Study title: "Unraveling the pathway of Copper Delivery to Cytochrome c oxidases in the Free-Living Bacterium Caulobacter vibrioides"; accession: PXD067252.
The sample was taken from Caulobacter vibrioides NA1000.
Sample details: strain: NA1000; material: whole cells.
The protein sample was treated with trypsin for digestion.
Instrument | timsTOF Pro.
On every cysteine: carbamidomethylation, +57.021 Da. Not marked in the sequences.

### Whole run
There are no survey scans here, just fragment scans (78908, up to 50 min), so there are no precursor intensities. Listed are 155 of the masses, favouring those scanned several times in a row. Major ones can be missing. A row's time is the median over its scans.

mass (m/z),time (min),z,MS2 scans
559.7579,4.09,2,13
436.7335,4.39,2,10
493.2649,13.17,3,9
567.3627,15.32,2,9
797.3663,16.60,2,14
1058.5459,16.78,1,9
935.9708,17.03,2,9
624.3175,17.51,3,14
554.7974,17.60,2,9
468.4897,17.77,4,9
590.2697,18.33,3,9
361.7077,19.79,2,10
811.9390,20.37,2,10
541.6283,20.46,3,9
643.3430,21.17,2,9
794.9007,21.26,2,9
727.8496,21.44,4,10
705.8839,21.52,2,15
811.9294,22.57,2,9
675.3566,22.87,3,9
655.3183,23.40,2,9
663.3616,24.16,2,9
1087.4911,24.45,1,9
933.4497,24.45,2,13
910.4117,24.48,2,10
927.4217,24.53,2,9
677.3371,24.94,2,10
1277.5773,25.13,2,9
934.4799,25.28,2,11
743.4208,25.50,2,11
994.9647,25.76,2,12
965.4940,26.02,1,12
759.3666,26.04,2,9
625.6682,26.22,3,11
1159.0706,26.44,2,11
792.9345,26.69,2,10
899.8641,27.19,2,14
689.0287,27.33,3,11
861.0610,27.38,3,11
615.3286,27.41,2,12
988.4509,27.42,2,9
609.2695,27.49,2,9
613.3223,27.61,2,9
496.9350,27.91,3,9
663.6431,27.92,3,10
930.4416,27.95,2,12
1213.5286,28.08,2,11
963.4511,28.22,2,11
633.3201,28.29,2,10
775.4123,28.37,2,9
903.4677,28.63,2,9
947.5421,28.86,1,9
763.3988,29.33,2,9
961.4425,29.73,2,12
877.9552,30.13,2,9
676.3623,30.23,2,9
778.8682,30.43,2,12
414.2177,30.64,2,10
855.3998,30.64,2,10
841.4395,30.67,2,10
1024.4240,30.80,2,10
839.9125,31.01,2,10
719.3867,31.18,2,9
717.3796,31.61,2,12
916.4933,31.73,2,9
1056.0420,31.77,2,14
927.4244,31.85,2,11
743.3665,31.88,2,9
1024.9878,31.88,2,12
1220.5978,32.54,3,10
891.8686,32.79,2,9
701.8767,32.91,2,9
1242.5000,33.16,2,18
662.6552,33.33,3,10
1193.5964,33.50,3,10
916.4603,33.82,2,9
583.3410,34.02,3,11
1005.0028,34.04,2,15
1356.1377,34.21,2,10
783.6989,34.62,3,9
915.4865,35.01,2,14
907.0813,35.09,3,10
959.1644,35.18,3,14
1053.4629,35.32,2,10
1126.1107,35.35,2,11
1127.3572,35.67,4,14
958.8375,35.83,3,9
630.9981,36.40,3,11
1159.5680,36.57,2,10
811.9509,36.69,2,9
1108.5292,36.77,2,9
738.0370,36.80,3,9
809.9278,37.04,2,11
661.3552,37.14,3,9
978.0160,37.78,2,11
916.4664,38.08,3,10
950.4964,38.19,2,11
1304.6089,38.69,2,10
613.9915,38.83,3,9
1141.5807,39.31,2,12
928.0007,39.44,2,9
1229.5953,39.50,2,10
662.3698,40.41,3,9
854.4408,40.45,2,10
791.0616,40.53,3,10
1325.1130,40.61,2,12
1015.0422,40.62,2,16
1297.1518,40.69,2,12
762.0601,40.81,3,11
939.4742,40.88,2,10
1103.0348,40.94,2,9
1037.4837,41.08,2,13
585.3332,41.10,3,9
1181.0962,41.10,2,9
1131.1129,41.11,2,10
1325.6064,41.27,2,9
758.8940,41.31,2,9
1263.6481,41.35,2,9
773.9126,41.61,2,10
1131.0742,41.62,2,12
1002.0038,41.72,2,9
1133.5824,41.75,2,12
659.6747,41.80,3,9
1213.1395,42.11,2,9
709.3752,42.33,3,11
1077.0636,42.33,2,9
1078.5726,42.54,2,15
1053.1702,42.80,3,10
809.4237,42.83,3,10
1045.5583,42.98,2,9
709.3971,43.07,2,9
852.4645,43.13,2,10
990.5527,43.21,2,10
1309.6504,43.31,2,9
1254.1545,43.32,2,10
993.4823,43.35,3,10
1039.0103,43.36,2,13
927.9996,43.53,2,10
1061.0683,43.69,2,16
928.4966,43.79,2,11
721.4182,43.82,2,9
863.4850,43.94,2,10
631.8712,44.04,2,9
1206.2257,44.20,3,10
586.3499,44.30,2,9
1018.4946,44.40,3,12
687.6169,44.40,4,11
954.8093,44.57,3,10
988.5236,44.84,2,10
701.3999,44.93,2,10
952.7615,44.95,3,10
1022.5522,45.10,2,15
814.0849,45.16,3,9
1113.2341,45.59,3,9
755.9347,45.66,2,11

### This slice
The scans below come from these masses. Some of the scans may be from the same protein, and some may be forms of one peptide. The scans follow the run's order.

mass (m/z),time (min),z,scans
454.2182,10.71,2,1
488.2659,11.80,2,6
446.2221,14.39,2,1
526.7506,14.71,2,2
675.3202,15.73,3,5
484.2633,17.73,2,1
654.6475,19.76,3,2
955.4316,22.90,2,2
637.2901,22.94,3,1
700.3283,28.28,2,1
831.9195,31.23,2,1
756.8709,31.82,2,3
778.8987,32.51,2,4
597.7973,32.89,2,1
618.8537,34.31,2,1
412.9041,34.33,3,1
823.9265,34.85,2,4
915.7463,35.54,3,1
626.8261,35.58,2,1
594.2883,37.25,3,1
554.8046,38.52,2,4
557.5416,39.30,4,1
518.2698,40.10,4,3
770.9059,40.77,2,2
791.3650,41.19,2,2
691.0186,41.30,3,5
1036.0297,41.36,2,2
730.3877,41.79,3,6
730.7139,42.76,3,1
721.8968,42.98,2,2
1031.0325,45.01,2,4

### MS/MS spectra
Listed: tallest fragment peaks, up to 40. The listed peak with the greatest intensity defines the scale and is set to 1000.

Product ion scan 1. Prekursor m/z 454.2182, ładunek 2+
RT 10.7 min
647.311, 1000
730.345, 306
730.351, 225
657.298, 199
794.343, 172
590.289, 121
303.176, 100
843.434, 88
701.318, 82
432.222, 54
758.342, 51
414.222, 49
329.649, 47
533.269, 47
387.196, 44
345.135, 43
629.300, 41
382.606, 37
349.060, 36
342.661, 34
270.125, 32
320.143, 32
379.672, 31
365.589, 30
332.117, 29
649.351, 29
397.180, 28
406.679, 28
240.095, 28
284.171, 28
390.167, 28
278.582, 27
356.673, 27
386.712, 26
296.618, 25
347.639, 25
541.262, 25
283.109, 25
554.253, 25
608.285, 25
First choice: LM[Oxidation]GGTEQR, 99%
Source protein: Ribosome maturation factor RimP (rimP, B8GX01)
Labelled peaks:
647.311 y6
730.345 y7-CH4SO
794.343 y7
590.289 y5
303.176 y2
432.222 y3
533.269 y4
629.300 y6-H2O
541.262 b6-CH4SO

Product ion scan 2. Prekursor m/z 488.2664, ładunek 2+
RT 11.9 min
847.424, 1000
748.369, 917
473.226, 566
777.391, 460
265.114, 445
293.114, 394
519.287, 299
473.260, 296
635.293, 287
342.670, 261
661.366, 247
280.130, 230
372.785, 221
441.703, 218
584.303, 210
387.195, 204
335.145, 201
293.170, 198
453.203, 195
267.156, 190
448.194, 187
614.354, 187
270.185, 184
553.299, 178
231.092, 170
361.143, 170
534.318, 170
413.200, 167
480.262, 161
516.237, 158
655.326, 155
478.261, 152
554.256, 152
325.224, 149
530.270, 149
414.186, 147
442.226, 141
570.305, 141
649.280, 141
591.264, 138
First choice: KADAALSSGR, 90%
Source protein: Small ribosomal subunit protein uS19 (rpsS, B8H4D8)
Labelled peaks:
847.424 y9
519.287 y5
661.366 y7
553.299 b6-NH3

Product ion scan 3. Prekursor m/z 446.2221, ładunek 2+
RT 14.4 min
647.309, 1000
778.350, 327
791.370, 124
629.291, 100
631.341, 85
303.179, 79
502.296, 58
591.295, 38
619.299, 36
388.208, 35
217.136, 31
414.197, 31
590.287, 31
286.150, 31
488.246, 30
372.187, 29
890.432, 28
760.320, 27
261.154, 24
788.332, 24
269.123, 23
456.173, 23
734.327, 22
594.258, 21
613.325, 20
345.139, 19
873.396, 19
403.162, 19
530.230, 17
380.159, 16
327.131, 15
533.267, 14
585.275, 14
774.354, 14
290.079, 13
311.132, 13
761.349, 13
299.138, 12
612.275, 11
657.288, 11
Compared with scan 1, the neutral mass is about 15.99 Da lighter. Recurring here: that scan's y2, y4, y5 and y6. Moved by the same mass: that scan's y7 to 778.350.
First choice: LMGGTEQR, 99%
Source protein: Ribosome maturation factor RimP (rimP, B8GX01)
Labelled peaks:
647.309 y6
778.350 y7
303.179 y2
217.136 a2
590.287 y5
286.150 y2-NH3
345.139 int GGTE
533.267 y4

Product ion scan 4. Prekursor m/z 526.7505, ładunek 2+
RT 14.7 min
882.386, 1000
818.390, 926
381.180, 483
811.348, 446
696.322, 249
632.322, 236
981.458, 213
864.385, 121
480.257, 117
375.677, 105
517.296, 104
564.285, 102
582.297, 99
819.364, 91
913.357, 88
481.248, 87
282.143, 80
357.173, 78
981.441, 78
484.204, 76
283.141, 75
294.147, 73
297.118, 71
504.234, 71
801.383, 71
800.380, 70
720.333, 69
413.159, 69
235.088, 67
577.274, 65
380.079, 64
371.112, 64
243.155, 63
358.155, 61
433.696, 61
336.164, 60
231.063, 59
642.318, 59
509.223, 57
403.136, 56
First choice: AVADDTVSM[Oxidation]K, 99%
Source protein: Ubiquinol-cytochrome c reductase iron-sulfur subunit (CCNA_00505, A0A0H3C5K1)
Labelled peaks:
882.386 y8
818.390 y8-CH4SO
381.180 y3
811.348 y7
696.322 y6
632.322 y6-CH4SO
981.458 y9
864.385 y8-H2O
517.296 y5-CH4SO
282.143 y5-H2O 2+
357.173 b4
294.147 y2
231.063 int DD

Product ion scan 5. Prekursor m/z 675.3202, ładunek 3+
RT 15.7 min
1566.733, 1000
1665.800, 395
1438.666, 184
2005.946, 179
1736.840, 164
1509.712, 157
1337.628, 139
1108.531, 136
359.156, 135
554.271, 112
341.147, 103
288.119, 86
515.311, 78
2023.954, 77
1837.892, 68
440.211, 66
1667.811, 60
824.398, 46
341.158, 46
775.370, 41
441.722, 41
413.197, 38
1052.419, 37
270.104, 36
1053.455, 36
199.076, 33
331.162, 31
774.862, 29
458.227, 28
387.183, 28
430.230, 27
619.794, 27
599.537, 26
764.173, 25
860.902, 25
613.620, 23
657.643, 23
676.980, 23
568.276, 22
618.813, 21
First choice: ADTAVGATTEPEHGGDPSRR, 90%
Source protein: Ubiquinol-cytochrome c reductase iron-sulfur subunit (CCNA_00505, A0A0H3C5K1)
Labelled peaks:
1566.733 y15
1665.800 y16
1438.666 y13
1736.840 y17
1509.712 y14
1337.628 y12
359.156 b4
554.271 y10 2+
341.147 b4-H2O
288.119 b3
515.311 y4
2023.954 precursor
1837.892 y18
824.398 y16-H2O 2+
331.162 a4
774.862 y15-H2O 2+
458.227 b5
430.230 a5
568.276 b7-H2O

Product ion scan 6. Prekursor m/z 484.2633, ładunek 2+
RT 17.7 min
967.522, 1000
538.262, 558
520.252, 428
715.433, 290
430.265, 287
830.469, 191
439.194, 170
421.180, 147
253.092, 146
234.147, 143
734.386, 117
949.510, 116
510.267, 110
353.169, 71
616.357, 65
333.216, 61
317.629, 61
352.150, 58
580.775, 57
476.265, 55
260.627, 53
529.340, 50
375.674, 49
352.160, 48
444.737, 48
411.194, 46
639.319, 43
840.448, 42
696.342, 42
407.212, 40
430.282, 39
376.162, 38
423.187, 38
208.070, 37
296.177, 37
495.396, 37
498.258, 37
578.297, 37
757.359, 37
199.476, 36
First choice: HDVSVPVSK, 99%
Source protein: FAD/FMN-containing dehydrogenase (CCNA_03500, A0A0H3CD86)
Labelled peaks:
967.522 precursor
538.262 b5
520.252 b5-H2O
715.433 y7
430.265 y4
830.469 y8
439.194 b4
421.180 b4-H2O
253.092 b2
234.147 y2
734.386 b7
510.267 a5
616.357 y6
333.216 y3
260.627 b5-H2O 2+
529.340 y5
352.160 b3

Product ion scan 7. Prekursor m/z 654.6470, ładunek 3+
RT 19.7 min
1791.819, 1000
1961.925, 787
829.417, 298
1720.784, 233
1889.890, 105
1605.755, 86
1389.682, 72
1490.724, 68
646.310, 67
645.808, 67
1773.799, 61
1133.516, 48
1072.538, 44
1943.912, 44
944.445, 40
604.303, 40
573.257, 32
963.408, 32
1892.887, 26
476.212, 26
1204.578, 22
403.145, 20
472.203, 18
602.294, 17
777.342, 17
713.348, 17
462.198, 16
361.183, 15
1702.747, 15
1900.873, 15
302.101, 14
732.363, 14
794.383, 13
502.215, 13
Compared with scan 4, this peptide measures about 909.43 Da heavier. Moved by the same mass: scan 4's y6 to 1605.755 (y14 here), y7 to 1720.784 (y15 here), y8 to 1791.819 (y16 here).
First choice: AVADDTVSMKDPQKDADR, 99%
Source protein: Ubiquinol-cytochrome c reductase iron-sulfur subunit (CCNA_00505, A0A0H3C5K1)
Labelled peaks:
1791.819 y16
1961.925 precursor
829.417 y7
1720.784 y15
1605.755 y14
1389.682 y12
1490.724 y13
646.310 y11 2+ isotope
645.808 y11 2+
1773.799 y16-H2O
1133.516 b11
1072.538 y9
944.445 y8
604.303 y5
573.257 b6
476.212 y4
403.145 int ADDT
472.203 b5
602.294 y10 2+
361.183 y3
302.101 int ADD
732.363 y6
794.383 y14-H2O 2+

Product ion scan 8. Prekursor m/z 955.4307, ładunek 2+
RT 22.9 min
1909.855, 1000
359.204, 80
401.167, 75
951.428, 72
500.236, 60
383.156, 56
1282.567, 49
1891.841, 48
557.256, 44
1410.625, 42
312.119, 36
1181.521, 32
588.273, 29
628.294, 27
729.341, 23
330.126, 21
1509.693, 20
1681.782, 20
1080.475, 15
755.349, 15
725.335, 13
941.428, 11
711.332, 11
First choice: [Acetyl]-ADTAVGATTEPEHGGDPSR, 99%
Source protein: Ubiquinol-cytochrome c reductase iron-sulfur subunit (CCNA_00505, A0A0H3C5K1)
Labelled peaks:
1909.855 precursor
359.204 y3
401.167 b4
951.428 y9
500.236 b5
383.156 b4-H2O
1282.567 y12
557.256 b6
1410.625 y14
312.119 b3-H2O
1181.521 y11
588.273 y6
628.294 b7
729.341 b8
330.126 b3
1509.693 y15
1681.782 y17
1080.475 y10
755.349 y15 2+
725.335 y7
941.428 b10-H2O
711.332 b8-H2O

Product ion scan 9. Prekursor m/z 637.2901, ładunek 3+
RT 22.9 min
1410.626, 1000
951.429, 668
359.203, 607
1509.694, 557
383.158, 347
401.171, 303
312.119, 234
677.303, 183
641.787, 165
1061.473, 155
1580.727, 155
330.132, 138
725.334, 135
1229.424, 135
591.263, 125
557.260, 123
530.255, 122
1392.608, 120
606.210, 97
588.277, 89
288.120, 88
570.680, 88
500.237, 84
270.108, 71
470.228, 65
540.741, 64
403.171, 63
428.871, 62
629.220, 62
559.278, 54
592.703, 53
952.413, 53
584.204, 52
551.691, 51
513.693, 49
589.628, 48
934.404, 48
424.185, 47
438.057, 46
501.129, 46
The same neutral mass as scan 8, at another charge and at about the same time. Shared peaks include scan 8's b5, b6, y3, y6, y7, y9, y14 and y15.
First choice: [Acetyl]-ADTAVGATTEPEHGGDPSR, 99%
Source protein: Ubiquinol-cytochrome c reductase iron-sulfur subunit (CCNA_00505, A0A0H3C5K1)
Labelled peaks:
1410.626 y14
951.429 y9
359.203 y3
1509.694 y15
383.158 b4-H2O
401.171 b4
312.119 b3-H2O
677.303 y13 2+
641.787 y12 2+
1580.727 y16
330.132 b3
725.334 y7
591.263 y11 2+
557.260 b6
1392.608 y14-H2O
588.277 y6
288.120 int DTA
500.237 b5
270.108 int GDP
540.741 y10 2+
934.404 y9-NH3

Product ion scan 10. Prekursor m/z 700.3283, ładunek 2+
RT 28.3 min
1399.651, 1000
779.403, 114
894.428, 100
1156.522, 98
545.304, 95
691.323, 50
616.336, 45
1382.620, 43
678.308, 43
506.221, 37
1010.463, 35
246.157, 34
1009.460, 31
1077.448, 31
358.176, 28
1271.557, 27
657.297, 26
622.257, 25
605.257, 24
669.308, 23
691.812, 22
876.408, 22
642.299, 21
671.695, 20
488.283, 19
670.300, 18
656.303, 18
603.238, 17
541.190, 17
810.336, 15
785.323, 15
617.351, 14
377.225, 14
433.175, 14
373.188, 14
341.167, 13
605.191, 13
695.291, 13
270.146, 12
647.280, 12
First choice: KDFDDYAGLEAR, 99%
Source protein: Ribosome maturation factor RimP (rimP, B8GX01)
Labelled peaks:
1399.651 precursor
779.403 y7
894.428 y8
1156.522 y10
545.304 y5
691.323 precursor-H2O 2+
616.336 y6
506.221 b4
1010.463 y9 isotope
246.157 y2
1009.460 y9
358.176 y3-NH3
1271.557 y11
691.812 precursor-NH3 2+
876.408 y8-H2O
488.283 y4
603.238 b5-H2O
541.190 int FDDY
373.188 b3-H2O

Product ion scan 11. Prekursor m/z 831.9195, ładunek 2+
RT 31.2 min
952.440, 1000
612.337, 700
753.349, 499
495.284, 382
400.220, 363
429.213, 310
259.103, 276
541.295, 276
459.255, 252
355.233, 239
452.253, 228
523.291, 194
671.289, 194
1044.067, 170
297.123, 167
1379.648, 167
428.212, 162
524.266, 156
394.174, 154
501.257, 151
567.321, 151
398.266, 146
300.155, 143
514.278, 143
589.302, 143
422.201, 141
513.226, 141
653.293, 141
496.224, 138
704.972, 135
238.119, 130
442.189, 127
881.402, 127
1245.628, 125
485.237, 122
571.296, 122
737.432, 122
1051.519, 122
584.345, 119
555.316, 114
First choice: GLIADAAVAQTETQM[Oxidation]K, 99%
Source protein: FAD/FMN-containing dehydrogenase (CCNA_03500, A0A0H3CD86)
Labelled peaks:
952.440 y8
612.337 b7
753.349 y6
400.220 int VAQT
541.295 b6
459.255 y4-CH4SO
355.233 b4
452.253 b5-H2O
523.291 b6-H2O
1379.648 y13
300.155 int IAD
422.201 y3
881.402 y7
1051.519 y9

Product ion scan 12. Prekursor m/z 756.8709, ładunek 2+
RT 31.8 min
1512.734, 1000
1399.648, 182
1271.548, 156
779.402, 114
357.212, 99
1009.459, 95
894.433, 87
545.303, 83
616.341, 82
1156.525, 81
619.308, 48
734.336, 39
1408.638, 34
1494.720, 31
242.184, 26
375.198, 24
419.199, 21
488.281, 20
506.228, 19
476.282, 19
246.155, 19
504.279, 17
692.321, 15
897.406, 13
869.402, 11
Relative to scan 10, this peptide measures about 113.09 Da heavier. Shared peaks include that scan's y4, y5, y6, y7, y8, y9, y10 and y11. Shifted by that mass: that scan's b4 to 619.308 (b5 here).
First choice: LKDFDDYAGLEAR, 99%
Source protein: Ribosome maturation factor RimP (rimP, B8GX01)
Labelled peaks:
1512.734 precursor
1399.648 y12
1271.548 y11
779.402 y7
357.212 b3
1009.459 y9
894.433 y8
545.303 y5
616.341 y6
1156.525 y10
619.308 b5
734.336 b6
242.184 b2
375.198 y3
488.281 y4
476.282 a4
246.155 y2
504.279 b4
897.406 b7
869.402 a7

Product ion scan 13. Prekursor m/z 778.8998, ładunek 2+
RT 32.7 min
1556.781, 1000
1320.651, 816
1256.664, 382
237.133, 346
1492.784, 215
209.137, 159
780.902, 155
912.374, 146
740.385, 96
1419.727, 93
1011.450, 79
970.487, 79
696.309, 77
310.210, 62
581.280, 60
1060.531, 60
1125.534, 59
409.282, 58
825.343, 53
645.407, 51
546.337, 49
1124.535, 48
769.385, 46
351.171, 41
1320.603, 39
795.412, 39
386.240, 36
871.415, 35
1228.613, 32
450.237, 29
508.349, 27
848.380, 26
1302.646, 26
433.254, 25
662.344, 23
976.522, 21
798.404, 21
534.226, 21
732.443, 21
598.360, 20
First choice: HVPVLVSEDMVGM[Oxidation]K, 99%
Source protein: Small ribosomal subunit protein uS19 (rpsS, B8H4D8)
Labelled peaks:
1556.781 precursor
1320.651 y12
1256.664 y12-CH4SO
237.133 b2
209.137 a2
912.374 y8
1419.727 y13
1011.450 y9
696.309 y6
310.210 int PVL
581.280 y5
1060.531 y10-CH4SO
1125.534 y10 isotope
409.282 int VPVL
825.343 y7
645.407 b6
546.337 b5
1124.535 y10
351.171 y3
386.240 y4-CH4SO
450.237 y4
848.380 y8-CH4SO
1302.646 y12-H2O
433.254 b4
976.522 b9
732.443 b7

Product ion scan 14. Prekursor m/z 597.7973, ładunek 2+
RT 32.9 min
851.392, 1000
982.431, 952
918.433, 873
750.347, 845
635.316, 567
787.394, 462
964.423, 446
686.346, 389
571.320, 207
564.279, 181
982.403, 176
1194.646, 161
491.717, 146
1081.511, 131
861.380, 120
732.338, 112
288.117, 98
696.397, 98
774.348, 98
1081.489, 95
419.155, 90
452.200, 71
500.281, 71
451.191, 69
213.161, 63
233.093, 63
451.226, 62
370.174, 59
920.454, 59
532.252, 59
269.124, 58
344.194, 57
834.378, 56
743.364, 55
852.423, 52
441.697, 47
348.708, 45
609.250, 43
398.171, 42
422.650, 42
First choice: LVMTDALM[Oxidation]ER, 99%
Source protein: Ribosome maturation factor RimP (rimP, B8GX01)
Labelled peaks:
851.392 y7
982.431 y8
918.433 y8-CH4SO
750.347 y6
635.316 y5
787.394 y7-CH4SO
964.423 y8-H2O
686.346 y6-CH4SO
571.320 y5-CH4SO
564.279 y4
491.717 y8 2+
1081.511 y9
732.338 y6-H2O
288.117 int TDA
500.281 y4-CH4SO
451.191 y3
213.161 b2
233.093 int MT
532.252 y9-H2O 2+
344.194 b3
834.378 y7-NH3

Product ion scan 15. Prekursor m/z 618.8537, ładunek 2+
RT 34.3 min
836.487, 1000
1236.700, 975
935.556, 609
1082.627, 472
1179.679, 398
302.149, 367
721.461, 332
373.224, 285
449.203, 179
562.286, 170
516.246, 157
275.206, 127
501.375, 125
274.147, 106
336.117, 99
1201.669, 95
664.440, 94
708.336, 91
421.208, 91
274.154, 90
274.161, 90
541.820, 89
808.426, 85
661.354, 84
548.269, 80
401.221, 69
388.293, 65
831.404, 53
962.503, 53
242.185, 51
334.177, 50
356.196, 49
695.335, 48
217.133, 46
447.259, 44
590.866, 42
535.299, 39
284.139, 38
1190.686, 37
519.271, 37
First choice: GPFVDGYLLKK, 99%
Source protein: Small ribosomal subunit protein uS19 (rpsS, B8H4D8)
Labelled peaks:
836.487 y7
1236.700 precursor
935.556 y8
1082.627 y9
1179.679 y10
302.149 b3
721.461 y6
373.224 a4
449.203 int DGYL
516.246 b5
275.206 y2
501.375 y4
336.117 int DGY
664.440 y5
274.154 a3
541.820 y9 2+
401.221 b4
388.293 y3
831.404 b8-H2O
962.503 b9
242.185 int LK
334.177 int GYL
447.259 int GYLL
284.139 b3-H2O

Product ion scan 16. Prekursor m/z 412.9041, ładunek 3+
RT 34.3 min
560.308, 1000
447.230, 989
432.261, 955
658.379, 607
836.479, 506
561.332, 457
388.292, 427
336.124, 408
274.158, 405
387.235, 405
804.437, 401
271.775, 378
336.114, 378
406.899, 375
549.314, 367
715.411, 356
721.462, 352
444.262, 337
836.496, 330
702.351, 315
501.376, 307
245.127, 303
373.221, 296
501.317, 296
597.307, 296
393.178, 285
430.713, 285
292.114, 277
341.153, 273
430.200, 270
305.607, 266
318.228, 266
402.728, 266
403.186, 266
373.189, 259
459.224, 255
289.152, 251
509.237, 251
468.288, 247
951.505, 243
The same neutral mass as scan 15, at another charge and at about the same time. Shared peaks include scan 15's y3, y4, y6 and y7.
First choice: GPFVDGYLLKK, 99%
Source protein: Small ribosomal subunit protein uS19 (rpsS, B8H4D8)
Labelled peaks:
388.292 y3
274.158 a3
406.899 precursor-H2O 3+
721.462 y6
836.496 y7
501.376 y4
Probable co-eluting peptide: VGKFPFLANSR (3+), giving b4 432.261, y4 447.230, y7 804.437, y8 951.505

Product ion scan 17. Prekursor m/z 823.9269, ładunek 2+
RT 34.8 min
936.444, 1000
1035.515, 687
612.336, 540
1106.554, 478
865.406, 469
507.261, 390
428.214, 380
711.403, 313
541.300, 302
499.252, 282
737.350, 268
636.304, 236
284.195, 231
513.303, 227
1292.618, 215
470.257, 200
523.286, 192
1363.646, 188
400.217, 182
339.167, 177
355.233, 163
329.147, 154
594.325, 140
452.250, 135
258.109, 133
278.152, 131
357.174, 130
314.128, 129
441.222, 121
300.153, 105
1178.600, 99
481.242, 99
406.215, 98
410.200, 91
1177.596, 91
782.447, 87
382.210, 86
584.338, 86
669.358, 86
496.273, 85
Relative to scan 11, the neutral mass is about 15.99 Da lighter. The peaks in common include that scan's b4, b6 and b7. Shifted by that mass: scan 11's y3 to 406.215, y6 to 737.350, y7 to 865.406, y8 to 936.444, y9 to 1035.515.
First choice: GLIADAAVAQTETQMK, 99%
Source protein: FAD/FMN-containing dehydrogenase (CCNA_03500, A0A0H3CD86)
Labelled peaks:
936.444 y8
1035.515 y9
612.336 b7
1106.554 y10
865.406 y7
507.261 y4
711.403 b8
541.300 b6
737.350 y6
636.304 y5
284.195 b3
513.303 a6
1292.618 y12
470.257 b5
523.286 b6-H2O
1363.646 y13
400.217 int VAQT
355.233 b4
329.147 int ADAA
594.325 b7-H2O
452.250 b5-H2O
258.109 int ADA
278.152 y2
1178.600 y11 isotope
406.215 y3
1177.596 y11
782.447 b9
584.338 a7

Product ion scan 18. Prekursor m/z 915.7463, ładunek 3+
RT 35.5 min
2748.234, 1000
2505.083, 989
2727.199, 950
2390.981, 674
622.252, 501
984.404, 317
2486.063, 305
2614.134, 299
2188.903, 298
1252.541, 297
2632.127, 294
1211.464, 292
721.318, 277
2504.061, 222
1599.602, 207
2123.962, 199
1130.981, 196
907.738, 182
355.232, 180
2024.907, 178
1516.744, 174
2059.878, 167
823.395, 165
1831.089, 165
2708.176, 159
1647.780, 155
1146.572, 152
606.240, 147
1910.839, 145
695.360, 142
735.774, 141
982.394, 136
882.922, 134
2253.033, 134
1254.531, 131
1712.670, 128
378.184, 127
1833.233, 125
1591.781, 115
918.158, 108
First choice: LQIMAEHPLLEDGSGGDM[Oxidation]NVEDCAK, 99%
Source protein: Ribosome maturation factor RimP (rimP, B8GX01)
Labelled peaks:
2390.981 y22
622.252 y5
2486.063 y23-H2O
2614.134 y24-H2O
2188.903 y20
1252.541 y23 2+
2632.127 y24
1211.464 y11
721.318 y6
2504.061 y23
1599.602 y15
2123.962 b20
355.232 b3
2024.907 b19
1516.744 b14-H2O
2059.878 y19
606.240 y11 2+
1910.839 b18
735.774 y14 2+
982.394 y8
2253.033 b21
1712.670 y16
378.184 y3
1591.781 b15

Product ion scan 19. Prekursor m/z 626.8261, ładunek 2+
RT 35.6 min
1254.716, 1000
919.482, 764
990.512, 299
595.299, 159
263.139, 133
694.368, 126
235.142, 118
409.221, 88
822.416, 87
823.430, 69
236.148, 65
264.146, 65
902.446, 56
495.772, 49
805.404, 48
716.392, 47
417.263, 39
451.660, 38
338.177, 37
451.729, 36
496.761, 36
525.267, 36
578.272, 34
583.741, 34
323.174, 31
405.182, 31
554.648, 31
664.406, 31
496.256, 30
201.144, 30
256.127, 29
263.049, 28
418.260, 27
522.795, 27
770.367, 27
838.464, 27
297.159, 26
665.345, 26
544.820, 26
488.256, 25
First choice: YVAPQVWAYR, 99%
Source protein: Lipid-A-disaccharide synthase (lpxB, A0A0H3C7X4)
Labelled peaks:
919.482 y7
990.512 y8
595.299 y4
263.139 b2
694.368 y5
235.142 a2
409.221 y3
822.416 y6
902.446 y7-NH3
805.404 y6-NH3
338.177 y2
451.729 y7-NH3 2+
578.272 y4-NH3

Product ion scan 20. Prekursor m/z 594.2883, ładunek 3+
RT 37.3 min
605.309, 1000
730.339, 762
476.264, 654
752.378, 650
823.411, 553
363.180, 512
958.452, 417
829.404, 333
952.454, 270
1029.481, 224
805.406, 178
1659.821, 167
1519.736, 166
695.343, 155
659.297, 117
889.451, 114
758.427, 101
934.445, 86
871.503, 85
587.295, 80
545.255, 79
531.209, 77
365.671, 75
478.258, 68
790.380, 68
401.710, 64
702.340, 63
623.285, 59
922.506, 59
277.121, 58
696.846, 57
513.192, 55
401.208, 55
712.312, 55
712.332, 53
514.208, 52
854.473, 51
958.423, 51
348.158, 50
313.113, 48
First choice: AKDETGGAVEAFELMGR, 99%
Source protein: FAD/FMN-containing dehydrogenase (CCNA_03500, A0A0H3CD86)
Labelled peaks:
605.309 y5
730.339 b8
476.264 y4
752.378 y6
823.411 y7
363.180 y3
958.452 b10
829.404 b9
952.454 y8
1029.481 b11
805.406 y7-H2O
659.297 b7
934.445 y8-H2O
587.295 y5-H2O
545.255 b5
365.671 b8 2+
702.340 a8
712.332 b8-H2O

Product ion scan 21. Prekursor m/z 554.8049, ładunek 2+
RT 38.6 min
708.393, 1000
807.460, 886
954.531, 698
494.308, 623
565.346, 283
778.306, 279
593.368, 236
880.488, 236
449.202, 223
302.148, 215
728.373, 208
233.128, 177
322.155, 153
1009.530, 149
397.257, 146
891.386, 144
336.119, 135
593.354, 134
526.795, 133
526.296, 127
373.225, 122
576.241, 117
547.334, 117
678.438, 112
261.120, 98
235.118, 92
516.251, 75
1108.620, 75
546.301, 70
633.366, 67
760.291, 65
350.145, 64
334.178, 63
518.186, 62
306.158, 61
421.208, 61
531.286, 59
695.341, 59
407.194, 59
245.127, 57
Relative to scan 15, the neutral mass is about 128.10 Da lighter. Shared peaks include scan 15's b3 and b5. Shifted by that mass: that scan's y6 to 593.368 (y5 here), y7 to 708.393 (y6 here), y8 to 807.460 (y7 here), y9 to 954.531 (y8 here).
First choice: GPFVDGYLLK, 99%
Source protein: Small ribosomal subunit protein uS19 (rpsS, B8H4D8)
Labelled peaks:
708.393 y6
807.460 y7
954.531 y8
593.368 y5
449.202 int DGYL
302.148 b3
336.119 int DGY
526.795 y9 2+ isotope
526.296 y9 2+
516.251 b5
546.301 precursor-NH3 2+
334.178 int GYL
245.127 int PF

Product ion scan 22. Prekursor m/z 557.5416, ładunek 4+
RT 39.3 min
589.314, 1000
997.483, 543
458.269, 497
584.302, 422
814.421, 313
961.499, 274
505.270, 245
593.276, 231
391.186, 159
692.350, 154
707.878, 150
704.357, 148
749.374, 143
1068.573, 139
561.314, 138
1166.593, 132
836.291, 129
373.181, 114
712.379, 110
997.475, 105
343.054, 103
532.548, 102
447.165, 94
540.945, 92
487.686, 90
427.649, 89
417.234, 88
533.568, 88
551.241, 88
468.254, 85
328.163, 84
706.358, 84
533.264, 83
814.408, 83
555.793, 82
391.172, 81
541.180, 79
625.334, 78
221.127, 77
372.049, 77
First choice: RSTIMPQFVGLTFGVHN[Deamidated]GHK, 90%
Source protein: Small ribosomal subunit protein uS19 (rpsS, B8H4D8)
Labelled peaks:
589.314 b5
997.483 y9
458.269 b4
584.302 y11 2+
814.421 b7
961.499 b8
593.276 y5
692.350 y6
749.374 y7
328.163 b3-NH3
555.793 y10 2+
221.127 b4-NH3 2+

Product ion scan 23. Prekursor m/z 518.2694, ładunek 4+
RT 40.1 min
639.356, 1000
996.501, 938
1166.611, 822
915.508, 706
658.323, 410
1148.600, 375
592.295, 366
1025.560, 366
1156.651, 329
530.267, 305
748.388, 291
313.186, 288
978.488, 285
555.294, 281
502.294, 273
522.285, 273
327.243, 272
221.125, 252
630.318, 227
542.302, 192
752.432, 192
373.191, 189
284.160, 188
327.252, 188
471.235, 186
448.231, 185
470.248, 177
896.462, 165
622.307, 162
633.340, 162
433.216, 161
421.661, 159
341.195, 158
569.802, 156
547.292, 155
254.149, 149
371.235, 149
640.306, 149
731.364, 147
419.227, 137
First choice: STIMPQFVGLTFGVHNGHK, 99%
Source protein: Small ribosomal subunit protein uS19 (rpsS, B8H4D8)
Labelled peaks:
996.501 y9
1166.611 y11
658.323 b6
1148.600 y11-H2O
592.295 y5
530.267 b5
748.388 y7
978.488 y9-H2O
555.294 y10 2+
284.160 b3-H2O
448.231 y8 2+
633.340 y12 2+
433.216 b4
341.195 y3
640.306 b6-H2O
731.364 y7-NH3
419.227 int GLTF

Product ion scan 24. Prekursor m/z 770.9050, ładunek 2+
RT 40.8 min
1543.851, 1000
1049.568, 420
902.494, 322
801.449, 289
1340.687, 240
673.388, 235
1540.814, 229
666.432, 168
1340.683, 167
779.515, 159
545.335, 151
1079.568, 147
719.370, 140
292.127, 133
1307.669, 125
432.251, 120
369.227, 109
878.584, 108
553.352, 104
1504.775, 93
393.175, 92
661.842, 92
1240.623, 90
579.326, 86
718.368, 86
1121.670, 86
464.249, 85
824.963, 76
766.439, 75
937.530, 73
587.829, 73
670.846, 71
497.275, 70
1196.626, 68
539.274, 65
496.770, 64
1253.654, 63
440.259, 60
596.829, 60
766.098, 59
First choice: no reliable match
Seems to contain ions of: RVDAVISHNSIDQVILIAPPR (3+), giving y3 369.227, y4 440.259, y6 666.432, y7 779.515, y8 878.584, y10 1121.670, b12 1307.669

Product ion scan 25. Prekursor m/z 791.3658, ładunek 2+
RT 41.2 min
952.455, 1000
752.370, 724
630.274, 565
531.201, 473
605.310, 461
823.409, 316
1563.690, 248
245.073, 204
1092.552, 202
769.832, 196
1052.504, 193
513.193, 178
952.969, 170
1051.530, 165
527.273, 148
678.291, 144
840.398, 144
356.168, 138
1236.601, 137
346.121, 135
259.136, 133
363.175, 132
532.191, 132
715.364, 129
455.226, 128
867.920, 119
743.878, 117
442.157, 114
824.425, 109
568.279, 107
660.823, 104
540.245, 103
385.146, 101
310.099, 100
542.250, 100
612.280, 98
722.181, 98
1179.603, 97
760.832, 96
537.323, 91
Relative to scan 20, this peptide measures about 199.13 Da lighter. The peaks in common include scan 20's y3, y5, y6, y7 and y8. Moved by the same mass: scan 20's b5 to 346.121 (b3 here), b8 to 531.201 (b6 here), b9 to 630.274 (b7 here).
First choice: DETGGAVEAFELMGR, 99%
Source protein: FAD/FMN-containing dehydrogenase (CCNA_03500, A0A0H3CD86)
Labelled peaks:
952.455 y8
752.370 y6
630.274 b7
531.201 b6
605.310 y5
823.409 y7
245.073 b2
513.193 b6-H2O
1051.530 y9
1236.601 y12
346.121 b3
363.175 y3
442.157 b5-H2O
660.823 y13-NH3 2+
1179.603 y11

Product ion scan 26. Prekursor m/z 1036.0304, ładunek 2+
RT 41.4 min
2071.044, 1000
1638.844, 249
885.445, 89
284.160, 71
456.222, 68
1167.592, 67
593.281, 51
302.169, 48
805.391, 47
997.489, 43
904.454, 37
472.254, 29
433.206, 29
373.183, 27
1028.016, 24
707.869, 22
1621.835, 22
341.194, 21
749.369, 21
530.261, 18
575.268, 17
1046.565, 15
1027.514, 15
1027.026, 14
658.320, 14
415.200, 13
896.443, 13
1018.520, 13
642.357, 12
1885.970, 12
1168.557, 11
Against scan 23, this peptide measures about 1.00 Da heavier. The peaks in common include scan 23's b4, b5, b6 and y3. Moved by the same mass: scan 23's y5 to 593.281, y7 to 749.369, y9 to 997.489, y11 to 1167.592.
First choice: STIMPQFVGLTFGVHN[Deamidated]GHK, 99%
Source protein: Small ribosomal subunit protein uS19 (rpsS, B8H4D8)
Labelled peaks:
2071.044 precursor
1638.844 y15
885.445 y16 2+
284.160 b3-H2O
456.222 y4
1167.592 y11
593.281 y5
302.169 b3
805.391 b7
997.489 y9
904.454 b8
472.254 int PQFV
433.206 b4
1028.016 precursor-NH3 2+ isotope
1621.835 y15-NH3
341.194 y3
749.369 y7
530.261 b5
1027.514 precursor-NH3 2+
1027.026 precursor-H2O 2+
658.320 b6
415.200 b4-H2O
896.443 y8
642.357 int PQFVGL

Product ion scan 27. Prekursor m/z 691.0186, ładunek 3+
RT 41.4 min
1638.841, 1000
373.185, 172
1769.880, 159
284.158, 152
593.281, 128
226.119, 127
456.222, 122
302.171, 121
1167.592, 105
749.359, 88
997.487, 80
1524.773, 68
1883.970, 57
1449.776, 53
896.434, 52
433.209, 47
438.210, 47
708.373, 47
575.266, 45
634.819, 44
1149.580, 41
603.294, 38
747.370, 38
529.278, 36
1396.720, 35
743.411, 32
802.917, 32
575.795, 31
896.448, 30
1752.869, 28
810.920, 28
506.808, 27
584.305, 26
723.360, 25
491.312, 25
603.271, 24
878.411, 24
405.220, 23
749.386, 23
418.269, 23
The same neutral mass as scan 26, at another charge and at about the same time. Shared peaks include that scan's b4, y4, y5, y7, y8, y9, y11 and y15.
First choice: STIMPQFVGLTFGVHN[Deamidated]GHK, 85%; alternatively anything else, 15%
Source protein: Small ribosomal subunit protein uS19 (rpsS, B8H4D8)
Labelled peaks:
1638.841 y15
373.185 int PQF
1769.880 y16
284.158 b3-H2O
593.281 y5
226.119 int PQ
456.222 y4
302.171 b3
1167.592 y11
749.359 y7
997.487 y9
1524.773 y14-NH3
896.434 y8
433.209 b4
438.210 y4-H2O
1149.580 y11-H2O
529.278 int PQFVG
1396.720 y13-NH3
575.795 y11-NH3 2+
1752.869 y16-NH3
810.920 y15-H2O 2+
584.305 y11 2+
405.220 a4

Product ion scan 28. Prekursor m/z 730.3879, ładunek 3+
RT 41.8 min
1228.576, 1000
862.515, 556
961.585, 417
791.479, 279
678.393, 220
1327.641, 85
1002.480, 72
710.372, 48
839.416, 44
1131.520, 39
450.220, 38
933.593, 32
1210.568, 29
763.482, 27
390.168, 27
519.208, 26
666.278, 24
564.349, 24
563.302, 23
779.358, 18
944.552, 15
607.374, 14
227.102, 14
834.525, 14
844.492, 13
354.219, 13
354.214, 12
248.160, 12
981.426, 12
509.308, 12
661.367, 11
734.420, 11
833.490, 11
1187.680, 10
First choice: KGPAPLNLAVPEYEFLSDTK, 99%
Source protein: Ubiquinol-cytochrome c reductase iron-sulfur subunit (CCNA_00505, A0A0H3C5K1)
Labelled peaks:
1228.576 y10
862.515 b9
961.585 b10
791.479 b8
678.393 b7
1327.641 y11
1002.480 y8
710.372 y6
839.416 y7
1131.520 y9
450.220 y4
933.593 a10
1210.568 y10-H2O
763.482 a8
390.168 int PEY
519.208 int PEYE
666.278 int PEYEF
564.349 b6
563.302 y5
779.358 int PEYEFL
944.552 b10-NH3
227.102 int PE
834.525 a9
354.214 b4
248.160 y2
509.308 int PLNLA
661.367 b7-NH3
1187.680 b12

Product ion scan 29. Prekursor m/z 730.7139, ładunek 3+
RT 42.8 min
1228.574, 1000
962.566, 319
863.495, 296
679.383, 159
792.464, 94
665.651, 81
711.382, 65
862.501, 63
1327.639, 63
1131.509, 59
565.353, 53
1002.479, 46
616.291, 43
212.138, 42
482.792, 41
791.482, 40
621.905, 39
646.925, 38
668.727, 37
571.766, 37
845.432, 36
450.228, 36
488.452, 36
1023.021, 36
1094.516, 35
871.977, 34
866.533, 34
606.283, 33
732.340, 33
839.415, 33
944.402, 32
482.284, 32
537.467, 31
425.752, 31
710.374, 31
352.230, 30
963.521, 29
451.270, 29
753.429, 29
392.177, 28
Compared with scan 28, this peptide measures about 0.98 Da heavier. The peaks in common include that scan's y4, y6, y7, y8, y9, y10 and y11. Moved by the same mass: scan 28's b7 to 679.383, b8 to 792.464, b9 to 863.495, b10 to 962.566.
First choice: KGPAPLN[Deamidated]LAVPEYEFLSDTK, 95%
Source protein: Ubiquinol-cytochrome c reductase iron-sulfur subunit (CCNA_00505, A0A0H3C5K1)
Labelled peaks:
1228.574 y10
962.566 b10
863.495 b9
679.383 b7
792.464 b8
1327.639 y11
1131.509 y9
1002.479 y8
450.228 y4
1023.021 y19-NH3 2+
606.283 y10-NH3 2+
839.415 y7
710.374 y6
451.270 b5

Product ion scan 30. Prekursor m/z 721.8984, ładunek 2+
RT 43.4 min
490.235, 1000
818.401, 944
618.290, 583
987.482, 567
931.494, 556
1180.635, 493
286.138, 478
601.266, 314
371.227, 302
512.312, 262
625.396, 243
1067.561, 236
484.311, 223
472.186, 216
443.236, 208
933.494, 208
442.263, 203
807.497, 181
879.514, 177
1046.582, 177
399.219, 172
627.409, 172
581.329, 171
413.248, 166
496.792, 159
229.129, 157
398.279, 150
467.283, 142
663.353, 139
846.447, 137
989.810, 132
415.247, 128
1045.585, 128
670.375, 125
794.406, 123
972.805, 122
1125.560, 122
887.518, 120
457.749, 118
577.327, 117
First choice: AVDLLLSIQPMDK, 99%
Source protein: Lipid-A-disaccharide synthase (lpxB, A0A0H3C7X4)
Labelled peaks:
490.235 y4
818.401 y7
618.290 y5
931.494 y8
286.138 b3
601.266 y5-NH3
371.227 a4
512.312 b5
625.396 b6
484.311 a5
472.186 int QPMD
442.263 int LSIQ
807.497 b8-H2O
399.219 b4

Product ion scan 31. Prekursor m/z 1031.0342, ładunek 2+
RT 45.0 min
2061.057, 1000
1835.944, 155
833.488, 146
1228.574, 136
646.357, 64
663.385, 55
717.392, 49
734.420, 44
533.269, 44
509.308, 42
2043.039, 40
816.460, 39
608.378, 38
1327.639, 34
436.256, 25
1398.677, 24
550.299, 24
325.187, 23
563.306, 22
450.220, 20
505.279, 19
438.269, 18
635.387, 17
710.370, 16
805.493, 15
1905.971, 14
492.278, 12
Relative to scan 28, the neutral mass is about 128.09 Da lighter. Shared peaks include that scan's y4, y5, y6, y10 and y11. Moved by the same mass: scan 28's b6 to 436.256 (b5 here), b7 to 550.299 (b6 here), b8 to 663.385 (b7 here), b9 to 734.420 (b8 here), b10 to 833.488 (b9 here).
First choice: GPAPLNLAVPEYEFLSDTK, 99%
Source protein: Ubiquinol-cytochrome c reductase iron-sulfur subunit (CCNA_00505, A0A0H3C5K1)
Labelled peaks:
2061.057 precursor
1835.944 y16
833.488 b9
1228.574 y10
646.357 b7-NH3
663.385 b7
717.392 b8-NH3
734.420 b8
533.269 b6-NH3
509.308 int PLNLA
816.460 b9-NH3
608.378 int PLNLAV
1327.639 y11
436.256 b5
1398.677 y12
550.299 b6
325.187 int PLN
563.306 y5
450.220 y4
438.269 int PLNL
635.387 a7
710.370 y6
805.493 a9

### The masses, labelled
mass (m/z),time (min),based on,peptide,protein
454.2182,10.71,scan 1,LM[Oxidation]GGTEQR,rimP
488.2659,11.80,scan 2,KADAALSSGR,rpsS
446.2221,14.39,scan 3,LMGGTEQR,rimP
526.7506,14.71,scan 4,AVADDTVSM[Oxidation]K,Ubiquinol-cytochrome c reductase iron-sulfur subunit (A0A0H3C5K1)
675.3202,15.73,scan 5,ADTAVGATTEPEHGGDPSRR,Ubiquinol-cytochrome c reductase iron-sulfur subunit (A0A0H3C5K1)
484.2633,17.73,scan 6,HDVSVPVSK,FAD/FMN-containing dehydrogenase (A0A0H3CD86)
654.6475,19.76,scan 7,AVADDTVSMKDPQKDADR,Ubiquinol-cytochrome c reductase iron-sulfur subunit (A0A0H3C5K1)
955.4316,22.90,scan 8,[Acetyl]-ADTAVGATTEPEHGGDPSR,Ubiquinol-cytochrome c reductase iron-sulfur subunit (A0A0H3C5K1)
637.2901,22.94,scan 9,[Acetyl]-ADTAVGATTEPEHGGDPSR,Ubiquinol-cytochrome c reductase iron-sulfur subunit (A0A0H3C5K1)
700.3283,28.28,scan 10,KDFDDYAGLEAR,rimP
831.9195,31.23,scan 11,GLIADAAVAQTETQM[Oxidation]K,FAD/FMN-containing dehydrogenase (A0A0H3CD86)
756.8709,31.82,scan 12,LKDFDDYAGLEAR,rimP
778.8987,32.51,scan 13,HVPVLVSEDMVGM[Oxidation]K,rpsS
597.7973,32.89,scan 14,LVMTDALM[Oxidation]ER,rimP
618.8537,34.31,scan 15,GPFVDGYLLKK,rpsS
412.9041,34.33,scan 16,GPFVDGYLLKK,rpsS
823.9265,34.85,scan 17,GLIADAAVAQTETQMK,FAD/FMN-containing dehydrogenase (A0A0H3CD86)
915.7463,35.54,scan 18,LQIMAEHPLLEDGSGGDM[Oxidation]NVEDCAK,rimP
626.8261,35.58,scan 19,YVAPQVWAYR,lpxB
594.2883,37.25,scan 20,AKDETGGAVEAFELMGR,FAD/FMN-containing dehydrogenase (A0A0H3CD86)
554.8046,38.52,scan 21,GPFVDGYLLK,rpsS
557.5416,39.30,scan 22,RSTIMPQFVGLTFGVHN[Deamidated]GHK,rpsS
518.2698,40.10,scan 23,STIMPQFVGLTFGVHNGHK,rpsS
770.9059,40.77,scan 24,unlabelled,-
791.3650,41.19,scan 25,DETGGAVEAFELMGR,FAD/FMN-containing dehydrogenase (A0A0H3CD86)
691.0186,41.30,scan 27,STIMPQFVGLTFGVHN[Deamidated]GHK,rpsS
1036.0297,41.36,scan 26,STIMPQFVGLTFGVHN[Deamidated]GHK,rpsS
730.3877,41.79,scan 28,KGPAPLNLAVPEYEFLSDTK,Ubiquinol-cytochrome c reductase iron-sulfur subunit (A0A0H3C5K1)
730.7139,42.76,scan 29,KGPAPLN[Deamidated]LAVPEYEFLSDTK,Ubiquinol-cytochrome c reductase iron-sulfur subunit (A0A0H3C5K1)
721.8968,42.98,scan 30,AVDLLLSIQPMDK,lpxB
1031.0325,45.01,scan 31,GPAPLNLAVPEYEFLSDTK,Ubiquinol-cytochrome c reductase iron-sulfur subunit (A0A0H3C5K1)

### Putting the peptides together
- Scans 1, 3, 10, 12, 14 and 18: 5 peptides of Ribosome maturation factor RimP (rimP, B8GX01). These scans cover residues 31-38, 40-64, 99-111 and 160-169 of its 191 residues.
- Scans 2, 13, 15, 16, 21, 22, 23, 26 and 27: 6 peptides of Small ribosomal subunit protein uS19 (rpsS, B8H4D8). These scans cover residues 8-27 and 37-70 of its 92 residues.
- Scans 4, 5, 7, 8, 9, 28, 29 and 31: 6 peptides of Ubiquinol-cytochrome c reductase iron-sulfur subunit (CCNA_00505, A0A0H3C5K1). These scans cover residues 2-21, 94-111 and 160-179 of its 183 residues.
- Scans 6, 11, 17, 20 and 25: 4 peptides of FAD/FMN-containing dehydrogenase (CCNA_03500, A0A0H3CD86). These scans cover residues 242-258, 310-325 and 347-355 of its 469 residues.
- Scans 19 and 30: 2 peptides of Lipid-A-disaccharide synthase (lpxB, A0A0H3C7X4). These scans cover residues 125-134 and 144-156 of its 398 residues.